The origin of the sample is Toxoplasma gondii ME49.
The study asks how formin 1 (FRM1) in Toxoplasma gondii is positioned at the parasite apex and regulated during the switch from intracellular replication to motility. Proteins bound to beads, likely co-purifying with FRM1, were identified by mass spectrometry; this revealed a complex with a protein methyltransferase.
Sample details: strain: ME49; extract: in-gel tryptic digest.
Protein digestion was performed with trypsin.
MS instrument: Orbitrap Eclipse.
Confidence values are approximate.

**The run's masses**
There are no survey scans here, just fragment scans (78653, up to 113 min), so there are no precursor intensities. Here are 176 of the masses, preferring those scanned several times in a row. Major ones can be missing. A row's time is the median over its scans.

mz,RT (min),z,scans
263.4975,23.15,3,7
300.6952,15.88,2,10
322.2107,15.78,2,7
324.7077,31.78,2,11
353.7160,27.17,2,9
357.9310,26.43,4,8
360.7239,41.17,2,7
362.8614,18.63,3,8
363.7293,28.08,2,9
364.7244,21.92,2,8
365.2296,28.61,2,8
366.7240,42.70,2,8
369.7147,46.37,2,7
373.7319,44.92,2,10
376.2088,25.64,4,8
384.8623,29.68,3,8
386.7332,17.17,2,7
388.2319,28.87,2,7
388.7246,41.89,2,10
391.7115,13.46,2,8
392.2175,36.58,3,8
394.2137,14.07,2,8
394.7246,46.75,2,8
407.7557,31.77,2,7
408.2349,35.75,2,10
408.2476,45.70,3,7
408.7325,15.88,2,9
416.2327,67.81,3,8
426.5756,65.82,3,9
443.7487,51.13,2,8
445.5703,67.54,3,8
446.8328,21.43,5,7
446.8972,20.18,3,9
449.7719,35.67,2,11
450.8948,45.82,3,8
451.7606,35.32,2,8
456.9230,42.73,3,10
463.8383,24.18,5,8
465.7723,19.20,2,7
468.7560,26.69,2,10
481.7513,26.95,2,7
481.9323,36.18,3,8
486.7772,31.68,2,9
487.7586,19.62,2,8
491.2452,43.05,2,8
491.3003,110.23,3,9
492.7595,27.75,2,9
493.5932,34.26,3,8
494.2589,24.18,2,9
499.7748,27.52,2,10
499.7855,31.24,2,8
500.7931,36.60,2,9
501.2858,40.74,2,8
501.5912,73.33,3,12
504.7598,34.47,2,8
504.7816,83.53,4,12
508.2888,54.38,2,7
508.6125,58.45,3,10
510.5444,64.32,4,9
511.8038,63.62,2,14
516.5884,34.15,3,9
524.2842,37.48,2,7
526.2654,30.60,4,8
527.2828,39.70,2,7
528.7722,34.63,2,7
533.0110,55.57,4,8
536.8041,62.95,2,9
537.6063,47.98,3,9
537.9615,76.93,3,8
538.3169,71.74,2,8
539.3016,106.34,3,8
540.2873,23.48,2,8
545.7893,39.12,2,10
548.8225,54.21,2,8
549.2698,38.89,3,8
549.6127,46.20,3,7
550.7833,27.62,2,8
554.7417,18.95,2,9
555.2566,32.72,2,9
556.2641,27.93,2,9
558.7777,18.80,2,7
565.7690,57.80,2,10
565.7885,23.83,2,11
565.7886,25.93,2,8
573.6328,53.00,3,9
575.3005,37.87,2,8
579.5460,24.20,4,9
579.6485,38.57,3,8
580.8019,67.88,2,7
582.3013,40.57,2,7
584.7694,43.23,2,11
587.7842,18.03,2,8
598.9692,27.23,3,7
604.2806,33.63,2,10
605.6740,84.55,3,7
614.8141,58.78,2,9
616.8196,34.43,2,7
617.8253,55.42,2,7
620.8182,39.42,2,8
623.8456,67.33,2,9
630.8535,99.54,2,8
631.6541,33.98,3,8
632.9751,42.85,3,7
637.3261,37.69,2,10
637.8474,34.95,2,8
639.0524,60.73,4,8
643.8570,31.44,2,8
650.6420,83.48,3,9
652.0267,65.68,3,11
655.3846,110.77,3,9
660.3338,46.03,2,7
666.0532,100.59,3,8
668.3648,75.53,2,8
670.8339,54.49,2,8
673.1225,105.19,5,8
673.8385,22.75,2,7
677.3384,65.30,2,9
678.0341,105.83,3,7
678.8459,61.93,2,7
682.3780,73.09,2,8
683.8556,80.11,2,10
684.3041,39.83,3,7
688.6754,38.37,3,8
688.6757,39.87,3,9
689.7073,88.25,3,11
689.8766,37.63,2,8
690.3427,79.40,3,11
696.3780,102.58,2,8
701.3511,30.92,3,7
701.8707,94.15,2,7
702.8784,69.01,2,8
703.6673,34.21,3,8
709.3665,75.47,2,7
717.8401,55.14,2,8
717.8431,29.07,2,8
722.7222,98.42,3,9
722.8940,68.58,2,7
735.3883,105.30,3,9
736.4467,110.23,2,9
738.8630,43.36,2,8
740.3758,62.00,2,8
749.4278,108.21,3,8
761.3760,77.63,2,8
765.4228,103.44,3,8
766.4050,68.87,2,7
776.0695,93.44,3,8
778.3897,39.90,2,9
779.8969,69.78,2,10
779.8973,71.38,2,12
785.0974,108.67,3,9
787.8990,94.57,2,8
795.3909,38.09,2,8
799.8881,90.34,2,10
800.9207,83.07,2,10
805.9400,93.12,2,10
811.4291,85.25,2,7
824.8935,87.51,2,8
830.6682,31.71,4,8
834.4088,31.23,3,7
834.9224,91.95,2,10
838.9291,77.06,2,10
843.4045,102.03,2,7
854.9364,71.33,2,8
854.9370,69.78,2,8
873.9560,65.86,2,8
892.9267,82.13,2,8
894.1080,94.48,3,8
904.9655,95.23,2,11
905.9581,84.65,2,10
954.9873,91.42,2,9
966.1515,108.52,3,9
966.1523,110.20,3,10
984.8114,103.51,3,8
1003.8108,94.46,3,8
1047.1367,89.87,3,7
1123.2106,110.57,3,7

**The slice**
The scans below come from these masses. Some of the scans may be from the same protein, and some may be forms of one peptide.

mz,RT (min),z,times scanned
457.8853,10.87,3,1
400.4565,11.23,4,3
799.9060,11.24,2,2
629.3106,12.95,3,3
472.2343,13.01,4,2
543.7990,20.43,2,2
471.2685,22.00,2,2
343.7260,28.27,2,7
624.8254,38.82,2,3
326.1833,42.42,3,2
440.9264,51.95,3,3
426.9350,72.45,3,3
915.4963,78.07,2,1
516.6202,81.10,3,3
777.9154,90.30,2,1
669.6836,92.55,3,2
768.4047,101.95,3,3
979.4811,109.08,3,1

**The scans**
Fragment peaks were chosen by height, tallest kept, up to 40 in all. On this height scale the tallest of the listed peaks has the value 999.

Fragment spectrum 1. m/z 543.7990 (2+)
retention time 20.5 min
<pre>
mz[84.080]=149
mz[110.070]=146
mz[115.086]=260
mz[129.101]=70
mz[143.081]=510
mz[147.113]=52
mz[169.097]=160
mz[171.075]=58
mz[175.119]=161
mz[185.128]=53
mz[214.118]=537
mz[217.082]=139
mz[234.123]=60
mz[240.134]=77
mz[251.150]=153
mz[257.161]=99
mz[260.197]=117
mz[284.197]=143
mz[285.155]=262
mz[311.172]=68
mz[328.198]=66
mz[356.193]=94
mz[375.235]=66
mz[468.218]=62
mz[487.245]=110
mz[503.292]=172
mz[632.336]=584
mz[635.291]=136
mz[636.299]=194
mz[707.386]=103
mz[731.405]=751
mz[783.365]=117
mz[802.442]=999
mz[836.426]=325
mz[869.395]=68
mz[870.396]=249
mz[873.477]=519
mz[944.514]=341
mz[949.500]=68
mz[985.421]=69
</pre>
Candidate: AAAAAVEQTVR
Chance of being right: 0.99
Other possibilities: none found
Protein: N-alpha-acetyltransferase 40 (TGME49_230060, A0A125YH14)
What each peak is:
  175.119 y1
  375.235 y3
  503.292 y4
  632.336 y5
  731.405 y6
  802.442 y7
  873.477 y8
  944.514 y9
  143.081 b2
  214.118 b3
  285.155 b4
  356.193 b5
  257.161 y2-NH3
  115.086 a2
  328.198 a5

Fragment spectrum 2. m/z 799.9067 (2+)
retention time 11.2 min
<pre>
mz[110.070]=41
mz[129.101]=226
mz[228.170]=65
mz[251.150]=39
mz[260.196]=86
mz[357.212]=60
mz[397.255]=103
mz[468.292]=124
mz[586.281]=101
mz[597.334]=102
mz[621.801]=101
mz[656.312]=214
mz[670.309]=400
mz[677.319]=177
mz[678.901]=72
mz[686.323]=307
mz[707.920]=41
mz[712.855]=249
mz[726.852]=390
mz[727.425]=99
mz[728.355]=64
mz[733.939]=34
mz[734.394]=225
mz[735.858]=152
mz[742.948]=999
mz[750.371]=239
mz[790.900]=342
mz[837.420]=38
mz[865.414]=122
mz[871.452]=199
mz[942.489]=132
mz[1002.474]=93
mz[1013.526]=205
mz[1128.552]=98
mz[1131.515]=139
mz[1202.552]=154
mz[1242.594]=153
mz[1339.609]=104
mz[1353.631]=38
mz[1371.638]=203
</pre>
Candidate: VKENDAAHHEAHLK
Chance of being right: 0.99
Other possibilities: none found
Protein: Ribosomal protein RPL21 (RPL21, A0A125YMU0)
What each peak is:
  260.196 y2
  397.255 y3
  468.292 y4
  597.334 y5
  734.394 y6
  871.452 y7
  942.489 y8
  1013.526 y9
  1128.552 y10
  1242.594 y11
  621.801 y11++
  1371.638 y12
  686.323 y12++
  750.371 y13++
  228.170 b2
  357.212 b3
  586.281 b5
  728.355 b7
  865.414 b8
  1002.474 b9
  1131.515 b10
  1202.552 b11
  1339.609 b12
  670.309 b12++
  726.852 b13++
  129.101 y1-H2O
  1353.631 y12-H2O
  677.319 y12-H2O++
  837.420 a8
  790.900 parent-H2O++
  251.150 int HL
  110.070 imm(H)

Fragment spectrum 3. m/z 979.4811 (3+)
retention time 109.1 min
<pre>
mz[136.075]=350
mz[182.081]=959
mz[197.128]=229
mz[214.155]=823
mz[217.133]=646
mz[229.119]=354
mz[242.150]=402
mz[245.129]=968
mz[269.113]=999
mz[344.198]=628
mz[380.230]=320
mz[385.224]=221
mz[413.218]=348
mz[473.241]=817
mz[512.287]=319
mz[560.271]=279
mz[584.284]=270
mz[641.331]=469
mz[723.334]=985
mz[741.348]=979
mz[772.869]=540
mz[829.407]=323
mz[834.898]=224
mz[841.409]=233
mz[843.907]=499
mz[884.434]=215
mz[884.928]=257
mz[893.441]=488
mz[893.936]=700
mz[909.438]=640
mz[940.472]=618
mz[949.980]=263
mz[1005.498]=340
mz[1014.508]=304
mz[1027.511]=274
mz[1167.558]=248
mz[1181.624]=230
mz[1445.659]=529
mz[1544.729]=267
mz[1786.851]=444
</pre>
Candidate: QIPGPKPGC[Carbamidomethyl]FVSGTMEVLEPAPFVESY
Chance of being right: 0.90
Other possibilities: none found
Protein: Ribosomal protein RPL21 (RPL21, A0A125YMU0)
What each peak is:
  182.081 y1
  269.113 y2
  741.348 y6
  909.438 y8
  242.150 b2
  1181.624 b11
  843.907 b16++
  893.441 b17++
  949.980 b18++
  1014.508 b19++
  723.334 y6-H2O
  834.898 b16-H2O++
  884.434 b17-H2O++
  884.928 b17-NH3++
  1005.498 b19-H2O++
  214.155 a2
  217.133 int PF-CO
  229.119 int EV
  245.129 int PF
  344.198 int PFV
  380.230 int PGPK
  413.218 int PAPF
  473.241 int MEVL
  512.287 int PAPFV
  560.271 int PFVES
  641.331 int PAPFVE
  136.075 imm(Y)
  893.936 b17++ isotope

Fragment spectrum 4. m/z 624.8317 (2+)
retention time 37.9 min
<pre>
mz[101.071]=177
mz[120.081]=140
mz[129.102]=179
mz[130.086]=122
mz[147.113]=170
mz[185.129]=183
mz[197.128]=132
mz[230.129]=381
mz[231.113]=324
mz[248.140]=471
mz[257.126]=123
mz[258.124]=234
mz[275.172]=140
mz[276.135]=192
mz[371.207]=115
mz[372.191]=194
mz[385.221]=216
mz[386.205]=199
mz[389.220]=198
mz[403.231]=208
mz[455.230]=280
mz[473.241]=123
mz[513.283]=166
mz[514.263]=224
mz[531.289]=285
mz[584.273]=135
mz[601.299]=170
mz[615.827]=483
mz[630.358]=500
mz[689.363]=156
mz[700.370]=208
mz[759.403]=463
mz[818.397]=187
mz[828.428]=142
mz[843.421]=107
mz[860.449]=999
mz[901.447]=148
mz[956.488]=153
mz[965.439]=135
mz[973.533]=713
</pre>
Candidate: QFLTEVQQQK
Chance of being right: 0.99
Other possibilities: none found
Protein: CRAL/TRIO domain-containing protein (TGME49_254390, S8FA84)
What each peak is:
  147.113 y1
  275.172 y2
  403.231 y3
  531.289 y4
  630.358 y5
  759.403 y6
  860.449 y7
  973.533 y8
  276.135 b2
  389.220 b3
  129.102 y1-H2O
  130.086 y1-NH3
  385.221 y3-H2O
  386.205 y3-NH3
  514.263 y4-NH3
  843.421 y7-NH3
  258.124 b2-H2O
  371.207 b3-H2O
  372.191 b3-NH3
  473.241 b4-NH3
  601.299 b5-H2O
  700.370 b6-H2O
  828.428 b7-H2O
  956.488 b8-H2O
  101.071 a1
  248.140 a2
  615.827 parent-H2O++
  257.126 int QQ
  120.081 imm(F)

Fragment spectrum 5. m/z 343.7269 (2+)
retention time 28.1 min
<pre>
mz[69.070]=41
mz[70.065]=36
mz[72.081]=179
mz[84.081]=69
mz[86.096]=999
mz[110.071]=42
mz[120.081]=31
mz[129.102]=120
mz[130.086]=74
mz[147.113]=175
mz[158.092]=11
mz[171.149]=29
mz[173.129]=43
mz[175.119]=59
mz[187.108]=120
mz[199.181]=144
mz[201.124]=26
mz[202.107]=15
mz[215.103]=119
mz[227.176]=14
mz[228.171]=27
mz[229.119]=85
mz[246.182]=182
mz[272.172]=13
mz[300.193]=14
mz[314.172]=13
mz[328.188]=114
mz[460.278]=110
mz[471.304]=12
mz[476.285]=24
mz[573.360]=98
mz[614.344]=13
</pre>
Candidate: not identified

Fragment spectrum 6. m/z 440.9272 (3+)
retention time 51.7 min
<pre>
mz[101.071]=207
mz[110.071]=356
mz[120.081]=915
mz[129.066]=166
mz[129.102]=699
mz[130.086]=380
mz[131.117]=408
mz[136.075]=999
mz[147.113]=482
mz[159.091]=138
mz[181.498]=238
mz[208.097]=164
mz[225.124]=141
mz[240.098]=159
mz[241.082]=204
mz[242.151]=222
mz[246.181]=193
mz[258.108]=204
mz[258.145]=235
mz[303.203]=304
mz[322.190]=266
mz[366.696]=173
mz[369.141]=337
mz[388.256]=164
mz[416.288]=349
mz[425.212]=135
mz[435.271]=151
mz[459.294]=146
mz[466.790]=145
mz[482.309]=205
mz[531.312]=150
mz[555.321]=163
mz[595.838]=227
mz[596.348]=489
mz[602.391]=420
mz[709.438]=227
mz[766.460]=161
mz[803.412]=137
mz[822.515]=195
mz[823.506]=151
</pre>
Candidate: LQEQLLHALQK
Chance of being right: 0.99
Other possibilities: none found
Protein: N-alpha-acetyltransferase 40 (TGME49_230060, A0A125YH14)
What each peak is:
  147.113 y1
  388.256 y3
  459.294 y4
  596.348 y5
  709.438 y6
  822.515 y7
  242.151 b2
  129.102 y1-H2O
  130.086 y1-NH3
  258.145 y2-NH3
  531.312 y9-H2O++
  595.838 y10-NH3++
  225.124 b2-NH3
  322.190 int LHA
  435.271 int LLHA
  101.071 imm(Q)
  110.071 imm(H)

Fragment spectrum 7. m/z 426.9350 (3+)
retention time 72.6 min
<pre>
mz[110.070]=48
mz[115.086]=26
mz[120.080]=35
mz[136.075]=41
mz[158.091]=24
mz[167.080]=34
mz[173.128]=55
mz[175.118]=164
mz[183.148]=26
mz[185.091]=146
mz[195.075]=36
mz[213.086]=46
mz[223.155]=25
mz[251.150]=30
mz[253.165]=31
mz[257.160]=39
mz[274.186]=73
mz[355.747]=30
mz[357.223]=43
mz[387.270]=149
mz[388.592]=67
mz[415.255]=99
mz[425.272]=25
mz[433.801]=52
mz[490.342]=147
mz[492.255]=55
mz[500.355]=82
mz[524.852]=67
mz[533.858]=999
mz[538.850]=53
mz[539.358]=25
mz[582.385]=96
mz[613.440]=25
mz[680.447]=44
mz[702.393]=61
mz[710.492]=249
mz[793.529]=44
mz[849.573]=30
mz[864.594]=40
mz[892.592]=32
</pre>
Candidate: DPSLRPLLIVR
Chance of being right: 0.99
Other possibilities: none found
Protein: CRAL/TRIO domain-containing protein (TGME49_254390, S8FA84)
What each peak is:
  175.118 y1
  274.186 y2
  387.270 y3
  500.355 y4
  613.440 y5
  710.492 y6
  355.747 y6++
  433.801 y7++
  490.342 y8++
  533.858 y9++
  582.385 y10++
  388.592 y10+++
  213.086 b2
  158.091 y1-NH3
  257.160 y2-NH3
  849.573 y7-NH3
  524.852 y9-H2O++
  195.075 b2-H2O
  185.091 a2
  357.223 int SLR

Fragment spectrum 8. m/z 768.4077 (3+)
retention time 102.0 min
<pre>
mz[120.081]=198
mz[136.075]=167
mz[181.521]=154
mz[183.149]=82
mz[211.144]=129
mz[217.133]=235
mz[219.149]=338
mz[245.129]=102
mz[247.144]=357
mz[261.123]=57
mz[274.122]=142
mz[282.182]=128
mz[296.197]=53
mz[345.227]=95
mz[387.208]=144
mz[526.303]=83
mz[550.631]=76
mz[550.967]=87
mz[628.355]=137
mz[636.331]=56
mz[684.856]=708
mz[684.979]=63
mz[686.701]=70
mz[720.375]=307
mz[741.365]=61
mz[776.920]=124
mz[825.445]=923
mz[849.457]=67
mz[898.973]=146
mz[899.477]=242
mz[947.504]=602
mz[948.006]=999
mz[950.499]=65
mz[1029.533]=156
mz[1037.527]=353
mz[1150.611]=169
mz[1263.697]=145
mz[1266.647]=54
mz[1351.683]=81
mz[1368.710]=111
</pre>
Candidate: VFYPFPLAPGPFNIDAERPR
Chance of being right: 0.90
Other possibilities: none found
Protein: CRAL/TRIO domain-containing protein (TGME49_254390, S8FA84)
What each peak is:
  628.355 y5
  636.331 y11++
  1368.710 y12
  684.856 y12++
  720.375 y13++
  776.920 y14++
  825.445 y15++
  898.973 y16++
  947.504 y17++
  247.144 b2
  1351.683 y12-NH3
  219.149 a2
  183.149 int PL-CO
  211.144 int PL
  217.133 int PF-CO
  245.129 int PF
  261.123 int YP
  282.182 int PLA
  526.303 int PFPLA
  120.081 imm(F)
  136.075 imm(Y)
  899.477 y16++ isotope
  948.006 y17++ isotope

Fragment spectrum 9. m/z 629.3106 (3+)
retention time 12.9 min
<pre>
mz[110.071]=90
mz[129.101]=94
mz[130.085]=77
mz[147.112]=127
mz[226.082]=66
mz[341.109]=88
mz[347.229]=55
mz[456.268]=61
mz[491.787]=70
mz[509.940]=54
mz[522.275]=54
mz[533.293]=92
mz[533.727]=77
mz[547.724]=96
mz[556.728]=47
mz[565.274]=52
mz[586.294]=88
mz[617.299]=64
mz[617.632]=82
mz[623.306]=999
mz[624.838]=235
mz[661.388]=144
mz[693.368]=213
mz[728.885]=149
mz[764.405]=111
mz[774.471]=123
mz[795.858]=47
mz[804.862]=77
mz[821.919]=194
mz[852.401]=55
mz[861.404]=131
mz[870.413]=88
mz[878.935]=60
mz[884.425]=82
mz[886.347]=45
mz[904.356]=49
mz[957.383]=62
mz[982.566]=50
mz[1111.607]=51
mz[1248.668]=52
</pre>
Candidate: ENDAAHHEAHLKGESIK
Chance of being right: 0.99
Other possibilities: none found
Protein: Ribosomal protein RPL21 (RPL21, A0A125YMU0)
What each peak is:
  147.112 y1
  347.229 y3
  533.293 y5
  661.388 y6
  774.471 y7
  456.268 y8++
  982.566 y9
  491.787 y9++
  1111.607 y10
  1248.668 y11
  624.838 y11++
  693.368 y12++
  728.885 y13++
  764.405 y14++
  509.940 y14+++
  821.919 y15++
  878.935 y16++
  586.294 y16+++
  904.356 b8
  556.728 b10++
  870.413 b16++
  129.101 y1-H2O
  130.085 y1-NH3
  226.082 b2-H2O
  341.109 b3-H2O
  886.347 b8-H2O
  957.383 b9-H2O
  547.724 b10-H2O++
  804.862 b15-H2O++
  861.404 b16-H2O++
  623.306 parent-H2O+++
  110.071 imm(H)

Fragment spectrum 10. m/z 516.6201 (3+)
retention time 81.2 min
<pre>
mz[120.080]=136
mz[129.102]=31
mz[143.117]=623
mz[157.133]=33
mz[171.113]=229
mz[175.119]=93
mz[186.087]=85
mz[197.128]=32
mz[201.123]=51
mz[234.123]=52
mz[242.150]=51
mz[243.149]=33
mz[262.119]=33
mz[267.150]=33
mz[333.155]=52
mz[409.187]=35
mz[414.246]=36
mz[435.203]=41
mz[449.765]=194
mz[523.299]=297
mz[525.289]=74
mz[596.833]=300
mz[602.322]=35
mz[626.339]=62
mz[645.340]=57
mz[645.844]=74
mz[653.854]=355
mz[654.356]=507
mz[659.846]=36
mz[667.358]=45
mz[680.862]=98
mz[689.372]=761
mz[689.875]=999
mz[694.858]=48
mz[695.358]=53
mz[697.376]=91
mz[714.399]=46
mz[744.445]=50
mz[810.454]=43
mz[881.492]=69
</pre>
Candidate: GLANFFALATPNRR
Chance of being right: 0.99
Other possibilities: none found
Protein: N-alpha-acetyltransferase 40 (TGME49_230060, A0A125YH14)
What each peak is:
  175.119 y1
  714.399 y6
  414.246 y7++
  449.765 y8++
  523.299 y9++
  596.833 y10++
  653.854 y11++
  689.372 y12++
  171.113 b2
  242.150 b3
  525.289 y4-NH3
  626.339 y5-NH3
  697.376 y6-NH3
  810.454 y7-NH3
  881.492 y8-NH3
  645.340 y11-NH3++
  680.862 y12-NH3++
  143.117 a2
  186.087 int AN
  234.123 int NF-CO
  262.119 int NF
  333.155 int ANF
  409.187 int NFF
  120.080 imm(F)
  645.844 y11-NH3++ isotope
  654.356 y11++ isotope
  689.875 y12++ isotope

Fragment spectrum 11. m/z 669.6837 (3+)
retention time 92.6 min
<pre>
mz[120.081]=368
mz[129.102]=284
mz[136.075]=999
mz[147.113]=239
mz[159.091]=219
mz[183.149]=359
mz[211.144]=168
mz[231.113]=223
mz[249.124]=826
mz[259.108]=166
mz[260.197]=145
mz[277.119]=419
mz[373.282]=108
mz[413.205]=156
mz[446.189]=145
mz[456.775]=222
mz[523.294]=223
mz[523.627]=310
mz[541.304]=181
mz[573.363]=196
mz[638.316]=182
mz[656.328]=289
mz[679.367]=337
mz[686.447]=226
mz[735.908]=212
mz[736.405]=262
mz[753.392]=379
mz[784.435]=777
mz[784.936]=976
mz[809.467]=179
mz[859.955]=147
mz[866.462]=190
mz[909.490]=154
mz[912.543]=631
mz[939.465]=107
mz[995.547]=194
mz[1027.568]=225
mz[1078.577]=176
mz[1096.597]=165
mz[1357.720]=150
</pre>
Candidate: EFYPLSDKDPELAELLK
Chance of being right: 0.99
Other possibilities: none found
Protein: CRAL/TRIO domain-containing protein (TGME49_254390, S8FA84)
What each peak is:
  147.113 y1
  260.197 y2
  373.282 y3
  573.363 y5
  686.447 y6
  912.543 y8
  456.775 y8++
  1027.568 y9
  1357.720 y12
  679.367 y12++
  735.908 y13++
  784.435 y14++
  523.294 y14+++
  277.119 b2
  129.102 y1-H2O
  259.108 b2-H2O
  249.124 a2
  183.149 int PL-CO
  211.144 int PL
  413.205 int PLSD
  446.189 int SDKD
  656.328 int PLSDKD
  120.081 imm(F)
  136.075 imm(Y)
  523.627 y14+++ isotope
  736.405 y13++ isotope
  784.936 y14++ isotope

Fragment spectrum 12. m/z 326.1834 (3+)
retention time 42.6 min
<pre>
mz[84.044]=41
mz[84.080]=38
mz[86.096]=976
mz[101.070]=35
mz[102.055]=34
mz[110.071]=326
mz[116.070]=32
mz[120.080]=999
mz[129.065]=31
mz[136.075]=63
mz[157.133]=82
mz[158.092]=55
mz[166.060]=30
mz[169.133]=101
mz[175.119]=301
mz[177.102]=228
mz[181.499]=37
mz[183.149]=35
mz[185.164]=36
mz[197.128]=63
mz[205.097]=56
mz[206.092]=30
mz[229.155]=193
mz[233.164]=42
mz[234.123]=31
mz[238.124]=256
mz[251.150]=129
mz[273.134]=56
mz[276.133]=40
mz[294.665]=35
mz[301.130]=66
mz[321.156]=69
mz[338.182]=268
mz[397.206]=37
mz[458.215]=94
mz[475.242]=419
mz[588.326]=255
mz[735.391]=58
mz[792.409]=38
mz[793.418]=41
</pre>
Candidate: LAGFLHYR
Chance of being right: 0.99
Other possibilities: none found
Protein: N-alpha-acetyltransferase 40 (TGME49_230060, A0A125YH14)
What each peak is:
  175.119 y1
  338.182 y2
  475.242 y3
  238.124 y3++
  588.326 y4
  294.665 y4++
  735.391 y5
  792.409 y6
  158.092 y1-NH3
  321.156 y2-NH3
  458.215 y3-NH3
  157.133 a2
  101.070 int AG-CO
  129.065 int AG
  177.102 int GF-CO
  205.097 int GF
  251.150 int LH
  273.134 int HY-CO
  276.133 int AGF
  301.130 int HY
  86.096 imm(L/I)
  110.071 imm(H)
  120.080 imm(F)
  136.075 imm(Y)

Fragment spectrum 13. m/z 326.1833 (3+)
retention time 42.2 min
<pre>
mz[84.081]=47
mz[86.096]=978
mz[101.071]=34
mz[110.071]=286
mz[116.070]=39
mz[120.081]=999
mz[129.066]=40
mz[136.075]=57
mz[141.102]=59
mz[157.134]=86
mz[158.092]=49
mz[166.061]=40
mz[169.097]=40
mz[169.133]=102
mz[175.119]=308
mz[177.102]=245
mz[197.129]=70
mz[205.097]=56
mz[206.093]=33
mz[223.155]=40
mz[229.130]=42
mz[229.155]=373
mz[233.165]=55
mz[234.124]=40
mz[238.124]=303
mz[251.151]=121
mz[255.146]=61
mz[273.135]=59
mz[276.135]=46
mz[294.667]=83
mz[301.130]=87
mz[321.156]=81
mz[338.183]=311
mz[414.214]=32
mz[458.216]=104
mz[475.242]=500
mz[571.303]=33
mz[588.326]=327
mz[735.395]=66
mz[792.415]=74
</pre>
The same precursor as scan 12 and at about the same time. The peaks in common include that scan's y1, y2, y3, y3++, y4, y4++, y5 and y6.
Candidate: LAGFLHYR
Chance of being right: 0.99
Other possibilities: none found
Protein: N-alpha-acetyltransferase 40 (TGME49_230060, A0A125YH14)
What each peak is:
  175.119 y1
  338.183 y2
  475.242 y3
  238.124 y3++
  588.326 y4
  294.667 y4++
  735.395 y5
  792.415 y6
  158.092 y1-NH3
  321.156 y2-NH3
  458.216 y3-NH3
  571.303 y4-NH3
  157.134 a2
  101.071 int AG-CO
  129.066 int AG
  177.102 int GF-CO
  205.097 int GF
  223.155 int LH-CO
  251.151 int LH
  273.135 int HY-CO
  276.135 int AGF
  301.130 int HY
  414.214 int LHY
  86.096 imm(L/I)
  110.071 imm(H)
  120.081 imm(F)
  136.075 imm(Y)

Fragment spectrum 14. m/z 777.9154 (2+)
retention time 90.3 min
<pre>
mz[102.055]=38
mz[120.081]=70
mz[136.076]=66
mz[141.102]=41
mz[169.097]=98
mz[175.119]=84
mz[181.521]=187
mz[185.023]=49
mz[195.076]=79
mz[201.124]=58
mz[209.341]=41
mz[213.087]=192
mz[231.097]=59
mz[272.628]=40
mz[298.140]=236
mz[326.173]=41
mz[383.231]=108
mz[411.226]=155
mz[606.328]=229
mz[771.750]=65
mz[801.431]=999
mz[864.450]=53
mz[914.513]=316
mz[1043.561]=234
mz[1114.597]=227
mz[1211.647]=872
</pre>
Candidate: ETLPAELPMLAVDR
Chance of being right: 0.99
Other possibilities: none found
Protein: CRAL/TRIO domain-containing protein (TGME49_254390, S8FA84)
What each peak is:
  175.119 y1
  801.431 y7
  914.513 y8
  1043.561 y9
  1114.597 y10
  1211.647 y11
  606.328 y11++
  231.097 b2
  213.087 b2-H2O
  326.173 b3-H2O
  102.055 a1
  141.102 int PA-CO
  169.097 int PA
  298.140 int PAE
  383.231 int TLPA
  411.226 int LPAE

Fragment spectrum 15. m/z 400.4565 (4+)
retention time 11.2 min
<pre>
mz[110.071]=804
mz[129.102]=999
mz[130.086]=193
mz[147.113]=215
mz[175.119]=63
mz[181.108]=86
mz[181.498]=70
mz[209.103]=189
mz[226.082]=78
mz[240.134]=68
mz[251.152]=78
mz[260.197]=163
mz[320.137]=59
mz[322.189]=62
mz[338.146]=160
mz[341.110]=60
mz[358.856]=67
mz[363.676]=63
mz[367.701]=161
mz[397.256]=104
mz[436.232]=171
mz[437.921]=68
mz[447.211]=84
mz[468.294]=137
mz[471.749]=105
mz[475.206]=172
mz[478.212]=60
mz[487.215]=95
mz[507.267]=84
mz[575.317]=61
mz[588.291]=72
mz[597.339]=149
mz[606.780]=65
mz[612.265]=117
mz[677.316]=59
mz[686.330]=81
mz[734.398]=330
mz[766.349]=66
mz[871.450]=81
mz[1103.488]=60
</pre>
Same neutral mass as scan 2, in a different charge state and at about the same time. Recurring here: scan 2's y2, y3, y4, y5, y6, y7 and y12++.
Candidate: VKENDAAHHEAHLK
Chance of being right: 0.99
Other possibilities: none found
Protein: Ribosomal protein RPL21 (RPL21, A0A125YMU0)
What each peak is:
  147.113 y1
  260.197 y2
  397.256 y3
  468.294 y4
  597.339 y5
  734.398 y6
  367.701 y6++
  871.450 y7
  436.232 y7++
  471.749 y8++
  507.267 y9++
  686.330 y12++
  447.211 b12+++
  129.102 y1-H2O
  130.086 y1-NH3
  677.316 y12-H2O++
  181.108 int AH-CO
  209.103 int AH
  251.152 int HL
  320.137 int HEA-H2O
  322.189 int AHL
  338.146 int HEA
  475.206 int AHHE
  487.215 int KEND
  110.071 imm(H)

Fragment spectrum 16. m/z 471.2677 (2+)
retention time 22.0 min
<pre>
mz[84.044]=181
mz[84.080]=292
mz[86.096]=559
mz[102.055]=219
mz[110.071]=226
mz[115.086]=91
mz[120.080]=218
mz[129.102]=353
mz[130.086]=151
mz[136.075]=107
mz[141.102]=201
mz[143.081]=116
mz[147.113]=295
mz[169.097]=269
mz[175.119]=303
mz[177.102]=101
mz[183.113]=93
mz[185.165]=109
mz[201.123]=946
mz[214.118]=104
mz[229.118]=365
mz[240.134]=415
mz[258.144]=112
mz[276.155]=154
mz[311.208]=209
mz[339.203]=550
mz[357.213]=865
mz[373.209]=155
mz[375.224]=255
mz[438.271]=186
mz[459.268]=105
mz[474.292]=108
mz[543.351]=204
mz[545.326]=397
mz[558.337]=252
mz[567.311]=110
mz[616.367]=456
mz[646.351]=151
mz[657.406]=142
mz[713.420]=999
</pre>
Candidate: VEPAAVVEK
Chance of being right: 0.99
Other possibilities: none found
Protein: CRAL/TRIO domain-containing protein (TGME49_254390, S8FA84)
What each peak is:
  147.113 y1
  276.155 y2
  375.224 y3
  474.292 y4
  545.326 y5
  616.367 y6
  713.420 y7
  357.213 y7++
  229.118 b2
  567.311 b6
  129.102 y1-H2O
  130.086 y1-NH3
  258.144 y2-H2O
  201.123 a2
  115.086 int AA-CO
  141.102 int PA-CO
  143.081 int AA
  169.097 int PA
  240.134 int PAA
  339.203 int PAAV
  438.271 int PAAVV
  84.044 imm(E-H2O)
  84.080 imm(K-NH3)
  102.055 imm(E)

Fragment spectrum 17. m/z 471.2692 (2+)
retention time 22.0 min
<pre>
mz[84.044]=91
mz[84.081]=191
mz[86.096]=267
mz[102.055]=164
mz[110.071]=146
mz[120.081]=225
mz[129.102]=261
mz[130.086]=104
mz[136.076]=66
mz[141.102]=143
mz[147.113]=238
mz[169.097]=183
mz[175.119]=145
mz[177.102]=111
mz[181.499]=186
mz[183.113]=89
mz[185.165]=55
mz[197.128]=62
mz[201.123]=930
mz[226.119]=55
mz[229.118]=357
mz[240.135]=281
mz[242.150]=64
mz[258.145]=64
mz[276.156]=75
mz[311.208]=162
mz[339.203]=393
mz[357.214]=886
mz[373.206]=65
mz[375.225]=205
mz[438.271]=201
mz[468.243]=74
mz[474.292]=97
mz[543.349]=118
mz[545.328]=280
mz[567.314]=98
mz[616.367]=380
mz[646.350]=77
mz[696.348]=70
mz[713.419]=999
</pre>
Same precursor as scan 16 and at about the same time. Recurring here: that scan's y1, y2, y3, y4, y5, y6, y7 and y7++.
Candidate: VEPAAVVEK
Chance of being right: 0.99
Other possibilities: none found
Protein: CRAL/TRIO domain-containing protein (TGME49_254390, S8FA84)
What each peak is:
  147.113 y1
  276.156 y2
  375.225 y3
  474.292 y4
  545.328 y5
  616.367 y6
  713.419 y7
  357.214 y7++
  229.118 b2
  468.243 b5
  567.314 b6
  129.102 y1-H2O
  130.086 y1-NH3
  258.145 y2-H2O
  201.123 a2
  141.102 int PA-CO
  169.097 int PA
  240.135 int PAA
  242.150 int AAV
  339.203 int PAAV
  438.271 int PAAVV
  84.044 imm(E-H2O)
  84.081 imm(K-NH3)
  102.055 imm(E)

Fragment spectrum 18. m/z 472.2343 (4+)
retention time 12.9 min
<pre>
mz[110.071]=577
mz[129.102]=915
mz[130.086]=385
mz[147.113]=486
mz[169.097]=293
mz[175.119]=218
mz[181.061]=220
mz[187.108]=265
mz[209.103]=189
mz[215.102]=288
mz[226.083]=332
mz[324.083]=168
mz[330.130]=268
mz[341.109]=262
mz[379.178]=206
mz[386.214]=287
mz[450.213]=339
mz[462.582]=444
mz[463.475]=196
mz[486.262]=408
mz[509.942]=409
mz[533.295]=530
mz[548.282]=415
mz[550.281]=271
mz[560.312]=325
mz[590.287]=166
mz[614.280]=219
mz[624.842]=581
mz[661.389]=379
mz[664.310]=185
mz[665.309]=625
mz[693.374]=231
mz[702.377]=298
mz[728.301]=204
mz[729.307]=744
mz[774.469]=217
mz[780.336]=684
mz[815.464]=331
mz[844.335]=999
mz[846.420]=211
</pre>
Same neutral mass as scan 9, at another charge and at about the same time. Recurring here: that scan's y1, y5, y6, y7, y11++, y12++ and y14+++.
Candidate: ENDAAHHEAHLKGESIK
Chance of being right: 0.99
Other possibilities: none found
Protein: Ribosomal protein RPL21 (RPL21, A0A125YMU0)
What each peak is:
  147.113 y1
  533.295 y5
  661.389 y6
  774.469 y7
  624.842 y11++
  693.374 y12++
  462.582 y12+++
  486.262 y13+++
  509.942 y14+++
  548.282 y15+++
  129.102 y1-H2O
  130.086 y1-NH3
  226.083 b2-H2O
  341.109 b3-H2O
  110.071 imm(H)
Probably co-isolated: VDDYAGM[Oxidation]R/2 at m/z 471.70, with y1 175.119, b2 215.102, b3 330.130, y3 379.178, y4 450.213, y6 728.301

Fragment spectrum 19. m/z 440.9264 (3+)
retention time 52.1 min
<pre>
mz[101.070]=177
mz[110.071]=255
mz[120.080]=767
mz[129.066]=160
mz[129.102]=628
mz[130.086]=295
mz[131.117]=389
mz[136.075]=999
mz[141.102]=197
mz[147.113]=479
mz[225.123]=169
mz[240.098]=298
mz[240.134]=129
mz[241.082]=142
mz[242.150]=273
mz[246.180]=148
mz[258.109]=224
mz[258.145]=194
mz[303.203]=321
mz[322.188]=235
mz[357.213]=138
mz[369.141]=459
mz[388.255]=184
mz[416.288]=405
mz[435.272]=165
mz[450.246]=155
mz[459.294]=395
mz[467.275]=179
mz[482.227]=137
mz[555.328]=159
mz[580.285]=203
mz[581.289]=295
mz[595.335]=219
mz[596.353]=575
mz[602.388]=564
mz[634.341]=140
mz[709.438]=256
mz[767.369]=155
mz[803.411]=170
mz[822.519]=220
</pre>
The same precursor as scan 6 and at about the same time. Shared peaks include that scan's b2, y1, y3, y4, y5, y6 and y7.
Candidate: LQEQLLHALQK
Chance of being right: 0.99
Other possibilities: none found
Protein: N-alpha-acetyltransferase 40 (TGME49_230060, A0A125YH14)
What each peak is:
  147.113 y1
  388.255 y3
  459.294 y4
  596.353 y5
  709.438 y6
  822.519 y7
  242.150 b2
  129.102 y1-H2O
  130.086 y1-NH3
  258.145 y2-NH3
  467.275 y8-NH3++
  595.335 y10-H2O++
  225.123 b2-NH3
  482.227 b4-NH3
  322.188 int LHA
  435.272 int LLHA
  450.246 int HALQ
  101.070 imm(Q)
  110.071 imm(H)

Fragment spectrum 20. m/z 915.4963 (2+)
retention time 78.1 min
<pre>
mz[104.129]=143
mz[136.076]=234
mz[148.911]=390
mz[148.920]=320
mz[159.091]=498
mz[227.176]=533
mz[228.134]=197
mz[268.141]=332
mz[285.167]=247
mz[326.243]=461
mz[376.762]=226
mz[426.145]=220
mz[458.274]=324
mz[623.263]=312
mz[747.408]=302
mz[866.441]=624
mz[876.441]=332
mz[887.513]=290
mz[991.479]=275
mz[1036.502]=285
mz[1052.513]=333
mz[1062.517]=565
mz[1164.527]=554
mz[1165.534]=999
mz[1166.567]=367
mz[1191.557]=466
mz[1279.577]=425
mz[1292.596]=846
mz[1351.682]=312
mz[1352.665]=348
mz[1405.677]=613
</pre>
Candidate: LLVVLTEADETSTPVSR
Chance of being right: 0.99
Other possibilities: none found
Protein: N-alpha-acetyltransferase 40 (TGME49_230060, A0A125YH14)
What each peak is:
  458.274 y4
  747.408 y7
  876.441 y8
  991.479 y9
  1062.517 y10
  1191.557 y11
  1292.596 y12
  1405.677 y13
  227.176 b2
  326.243 b3

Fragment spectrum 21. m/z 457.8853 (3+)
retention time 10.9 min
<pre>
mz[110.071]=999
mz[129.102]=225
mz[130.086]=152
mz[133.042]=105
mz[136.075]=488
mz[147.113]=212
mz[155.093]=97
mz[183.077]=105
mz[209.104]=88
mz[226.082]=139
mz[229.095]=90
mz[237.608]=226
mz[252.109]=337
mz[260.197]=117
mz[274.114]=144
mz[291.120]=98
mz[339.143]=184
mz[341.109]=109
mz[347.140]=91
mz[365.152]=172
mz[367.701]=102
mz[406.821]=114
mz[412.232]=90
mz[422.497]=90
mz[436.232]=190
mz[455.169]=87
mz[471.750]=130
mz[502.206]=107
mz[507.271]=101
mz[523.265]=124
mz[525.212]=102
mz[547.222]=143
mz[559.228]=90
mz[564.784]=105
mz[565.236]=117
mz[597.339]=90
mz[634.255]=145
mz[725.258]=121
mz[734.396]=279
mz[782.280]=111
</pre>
Relative to scan 15, the neutral mass is about 227.16 Da lighter. Shared peaks include that scan's y1, y2, y5, y6, y6++, y7++, y8++ and y9++.
Candidate: ENDAAHHEAHLK
Chance of being right: 0.99
Other possibilities: none found
Protein: Ribosomal protein RPL21 (RPL21, A0A125YMU0)
What each peak is:
  147.113 y1
  260.197 y2
  597.339 y5
  734.396 y6
  367.701 y6++
  436.232 y7++
  471.750 y8++
  507.271 y9++
  564.784 y10++
  129.102 y1-H2O
  130.086 y1-NH3
  226.082 b2-H2O
  341.109 b3-H2O
  209.104 int AH
  110.071 imm(H)

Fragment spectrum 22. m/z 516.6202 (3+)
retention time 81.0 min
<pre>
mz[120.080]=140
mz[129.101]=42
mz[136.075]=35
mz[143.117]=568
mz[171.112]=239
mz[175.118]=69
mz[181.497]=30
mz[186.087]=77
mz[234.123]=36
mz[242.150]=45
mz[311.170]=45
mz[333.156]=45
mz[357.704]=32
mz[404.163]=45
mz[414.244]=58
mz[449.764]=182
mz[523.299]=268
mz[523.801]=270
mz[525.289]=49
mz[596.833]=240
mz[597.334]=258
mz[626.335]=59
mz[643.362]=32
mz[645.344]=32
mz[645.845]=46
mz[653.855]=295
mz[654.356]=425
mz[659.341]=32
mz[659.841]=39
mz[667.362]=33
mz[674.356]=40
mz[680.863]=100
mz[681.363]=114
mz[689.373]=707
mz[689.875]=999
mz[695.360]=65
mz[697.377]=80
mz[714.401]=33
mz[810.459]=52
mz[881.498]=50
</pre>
The same precursor as scan 10 and at about the same time. The peaks in common include that scan's y1, y6, y7++, y8++, y9++, y10++, y11++ and y12++.
Candidate: GLANFFALATPNRR
Chance of being right: 0.99
Other possibilities: none found
Protein: N-alpha-acetyltransferase 40 (TGME49_230060, A0A125YH14)
What each peak is:
  175.118 y1
  643.362 y5
  714.401 y6
  357.704 y6++
  414.244 y7++
  449.764 y8++
  523.299 y9++
  596.833 y10++
  653.855 y11++
  689.373 y12++
  171.112 b2
  242.150 b3
  525.289 y4-NH3
  626.335 y5-NH3
  697.377 y6-NH3
  810.459 y7-NH3
  881.498 y8-NH3
  645.344 y11-NH3++
  680.863 y12-NH3++
  143.117 a2
  186.087 int AN
  333.156 int ANF
  120.080 imm(F)
  523.801 y9++ isotope
  597.334 y10++ isotope
  645.845 y11-NH3++ isotope
  654.356 y11++ isotope
  681.363 y12-NH3++ isotope
  689.875 y12++ isotope

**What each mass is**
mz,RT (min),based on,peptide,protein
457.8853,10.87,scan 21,ENDAAHHEAHLK,RPL21
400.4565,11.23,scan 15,VKENDAAHHEAHLK,RPL21
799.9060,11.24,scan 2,VKENDAAHHEAHLK,RPL21
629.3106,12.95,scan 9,ENDAAHHEAHLKGESIK,RPL21
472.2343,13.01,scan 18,ENDAAHHEAHLKGESIK,RPL21
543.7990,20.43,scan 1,AAAAAVEQTVR,N-alpha-acetyltransferase 40 (A0A125YH14)
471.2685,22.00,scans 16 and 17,VEPAAVVEK,CRAL/TRIO domain-containing protein (S8FA84)
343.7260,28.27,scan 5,unlabelled,-
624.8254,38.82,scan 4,QFLTEVQQQK,CRAL/TRIO domain-containing protein (S8FA84)
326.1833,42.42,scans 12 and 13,LAGFLHYR,N-alpha-acetyltransferase 40 (A0A125YH14)
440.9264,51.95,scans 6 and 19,LQEQLLHALQK,N-alpha-acetyltransferase 40 (A0A125YH14)
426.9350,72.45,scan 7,DPSLRPLLIVR,CRAL/TRIO domain-containing protein (S8FA84)
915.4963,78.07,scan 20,LLVVLTEADETSTPVSR,N-alpha-acetyltransferase 40 (A0A125YH14)
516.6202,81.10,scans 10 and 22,GLANFFALATPNRR,N-alpha-acetyltransferase 40 (A0A125YH14)
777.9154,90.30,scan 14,ETLPAELPMLAVDR,CRAL/TRIO domain-containing protein (S8FA84)
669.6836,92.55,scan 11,EFYPLSDKDPELAELLK,CRAL/TRIO domain-containing protein (S8FA84)
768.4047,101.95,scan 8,VFYPFPLAPGPFNIDAERPR,CRAL/TRIO domain-containing protein (S8FA84)
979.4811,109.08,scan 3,QIPGPKPGC[Carbamidomethyl]FVSGTMEVLEPAPFVESY,RPL21

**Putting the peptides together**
- Scans 1, 6, 10, 12, 13, 19, 20 and 22: 5 peptides of N-alpha-acetyltransferase 40 (TGME49_230060, A0A125YH14). These scans cover residues 51-61, 65-78, 162-178, 194-201 and 290-300 of its 333 residues.
- Scans 2, 3, 9, 15, 18 and 21: 4 peptides of Ribosomal protein RPL21 (RPL21, A0A125YMU0). These scans cover residues 109-127 and 131-157 of its 157 residues.
- Scans 4, 7, 8, 11, 14, 16 and 17: 6 peptides of CRAL/TRIO domain-containing protein (TGME49_254390, S8FA84). These scans cover residues 208-224, 234-244, 336-345, 379-412 and 534-542 of its 684 residues.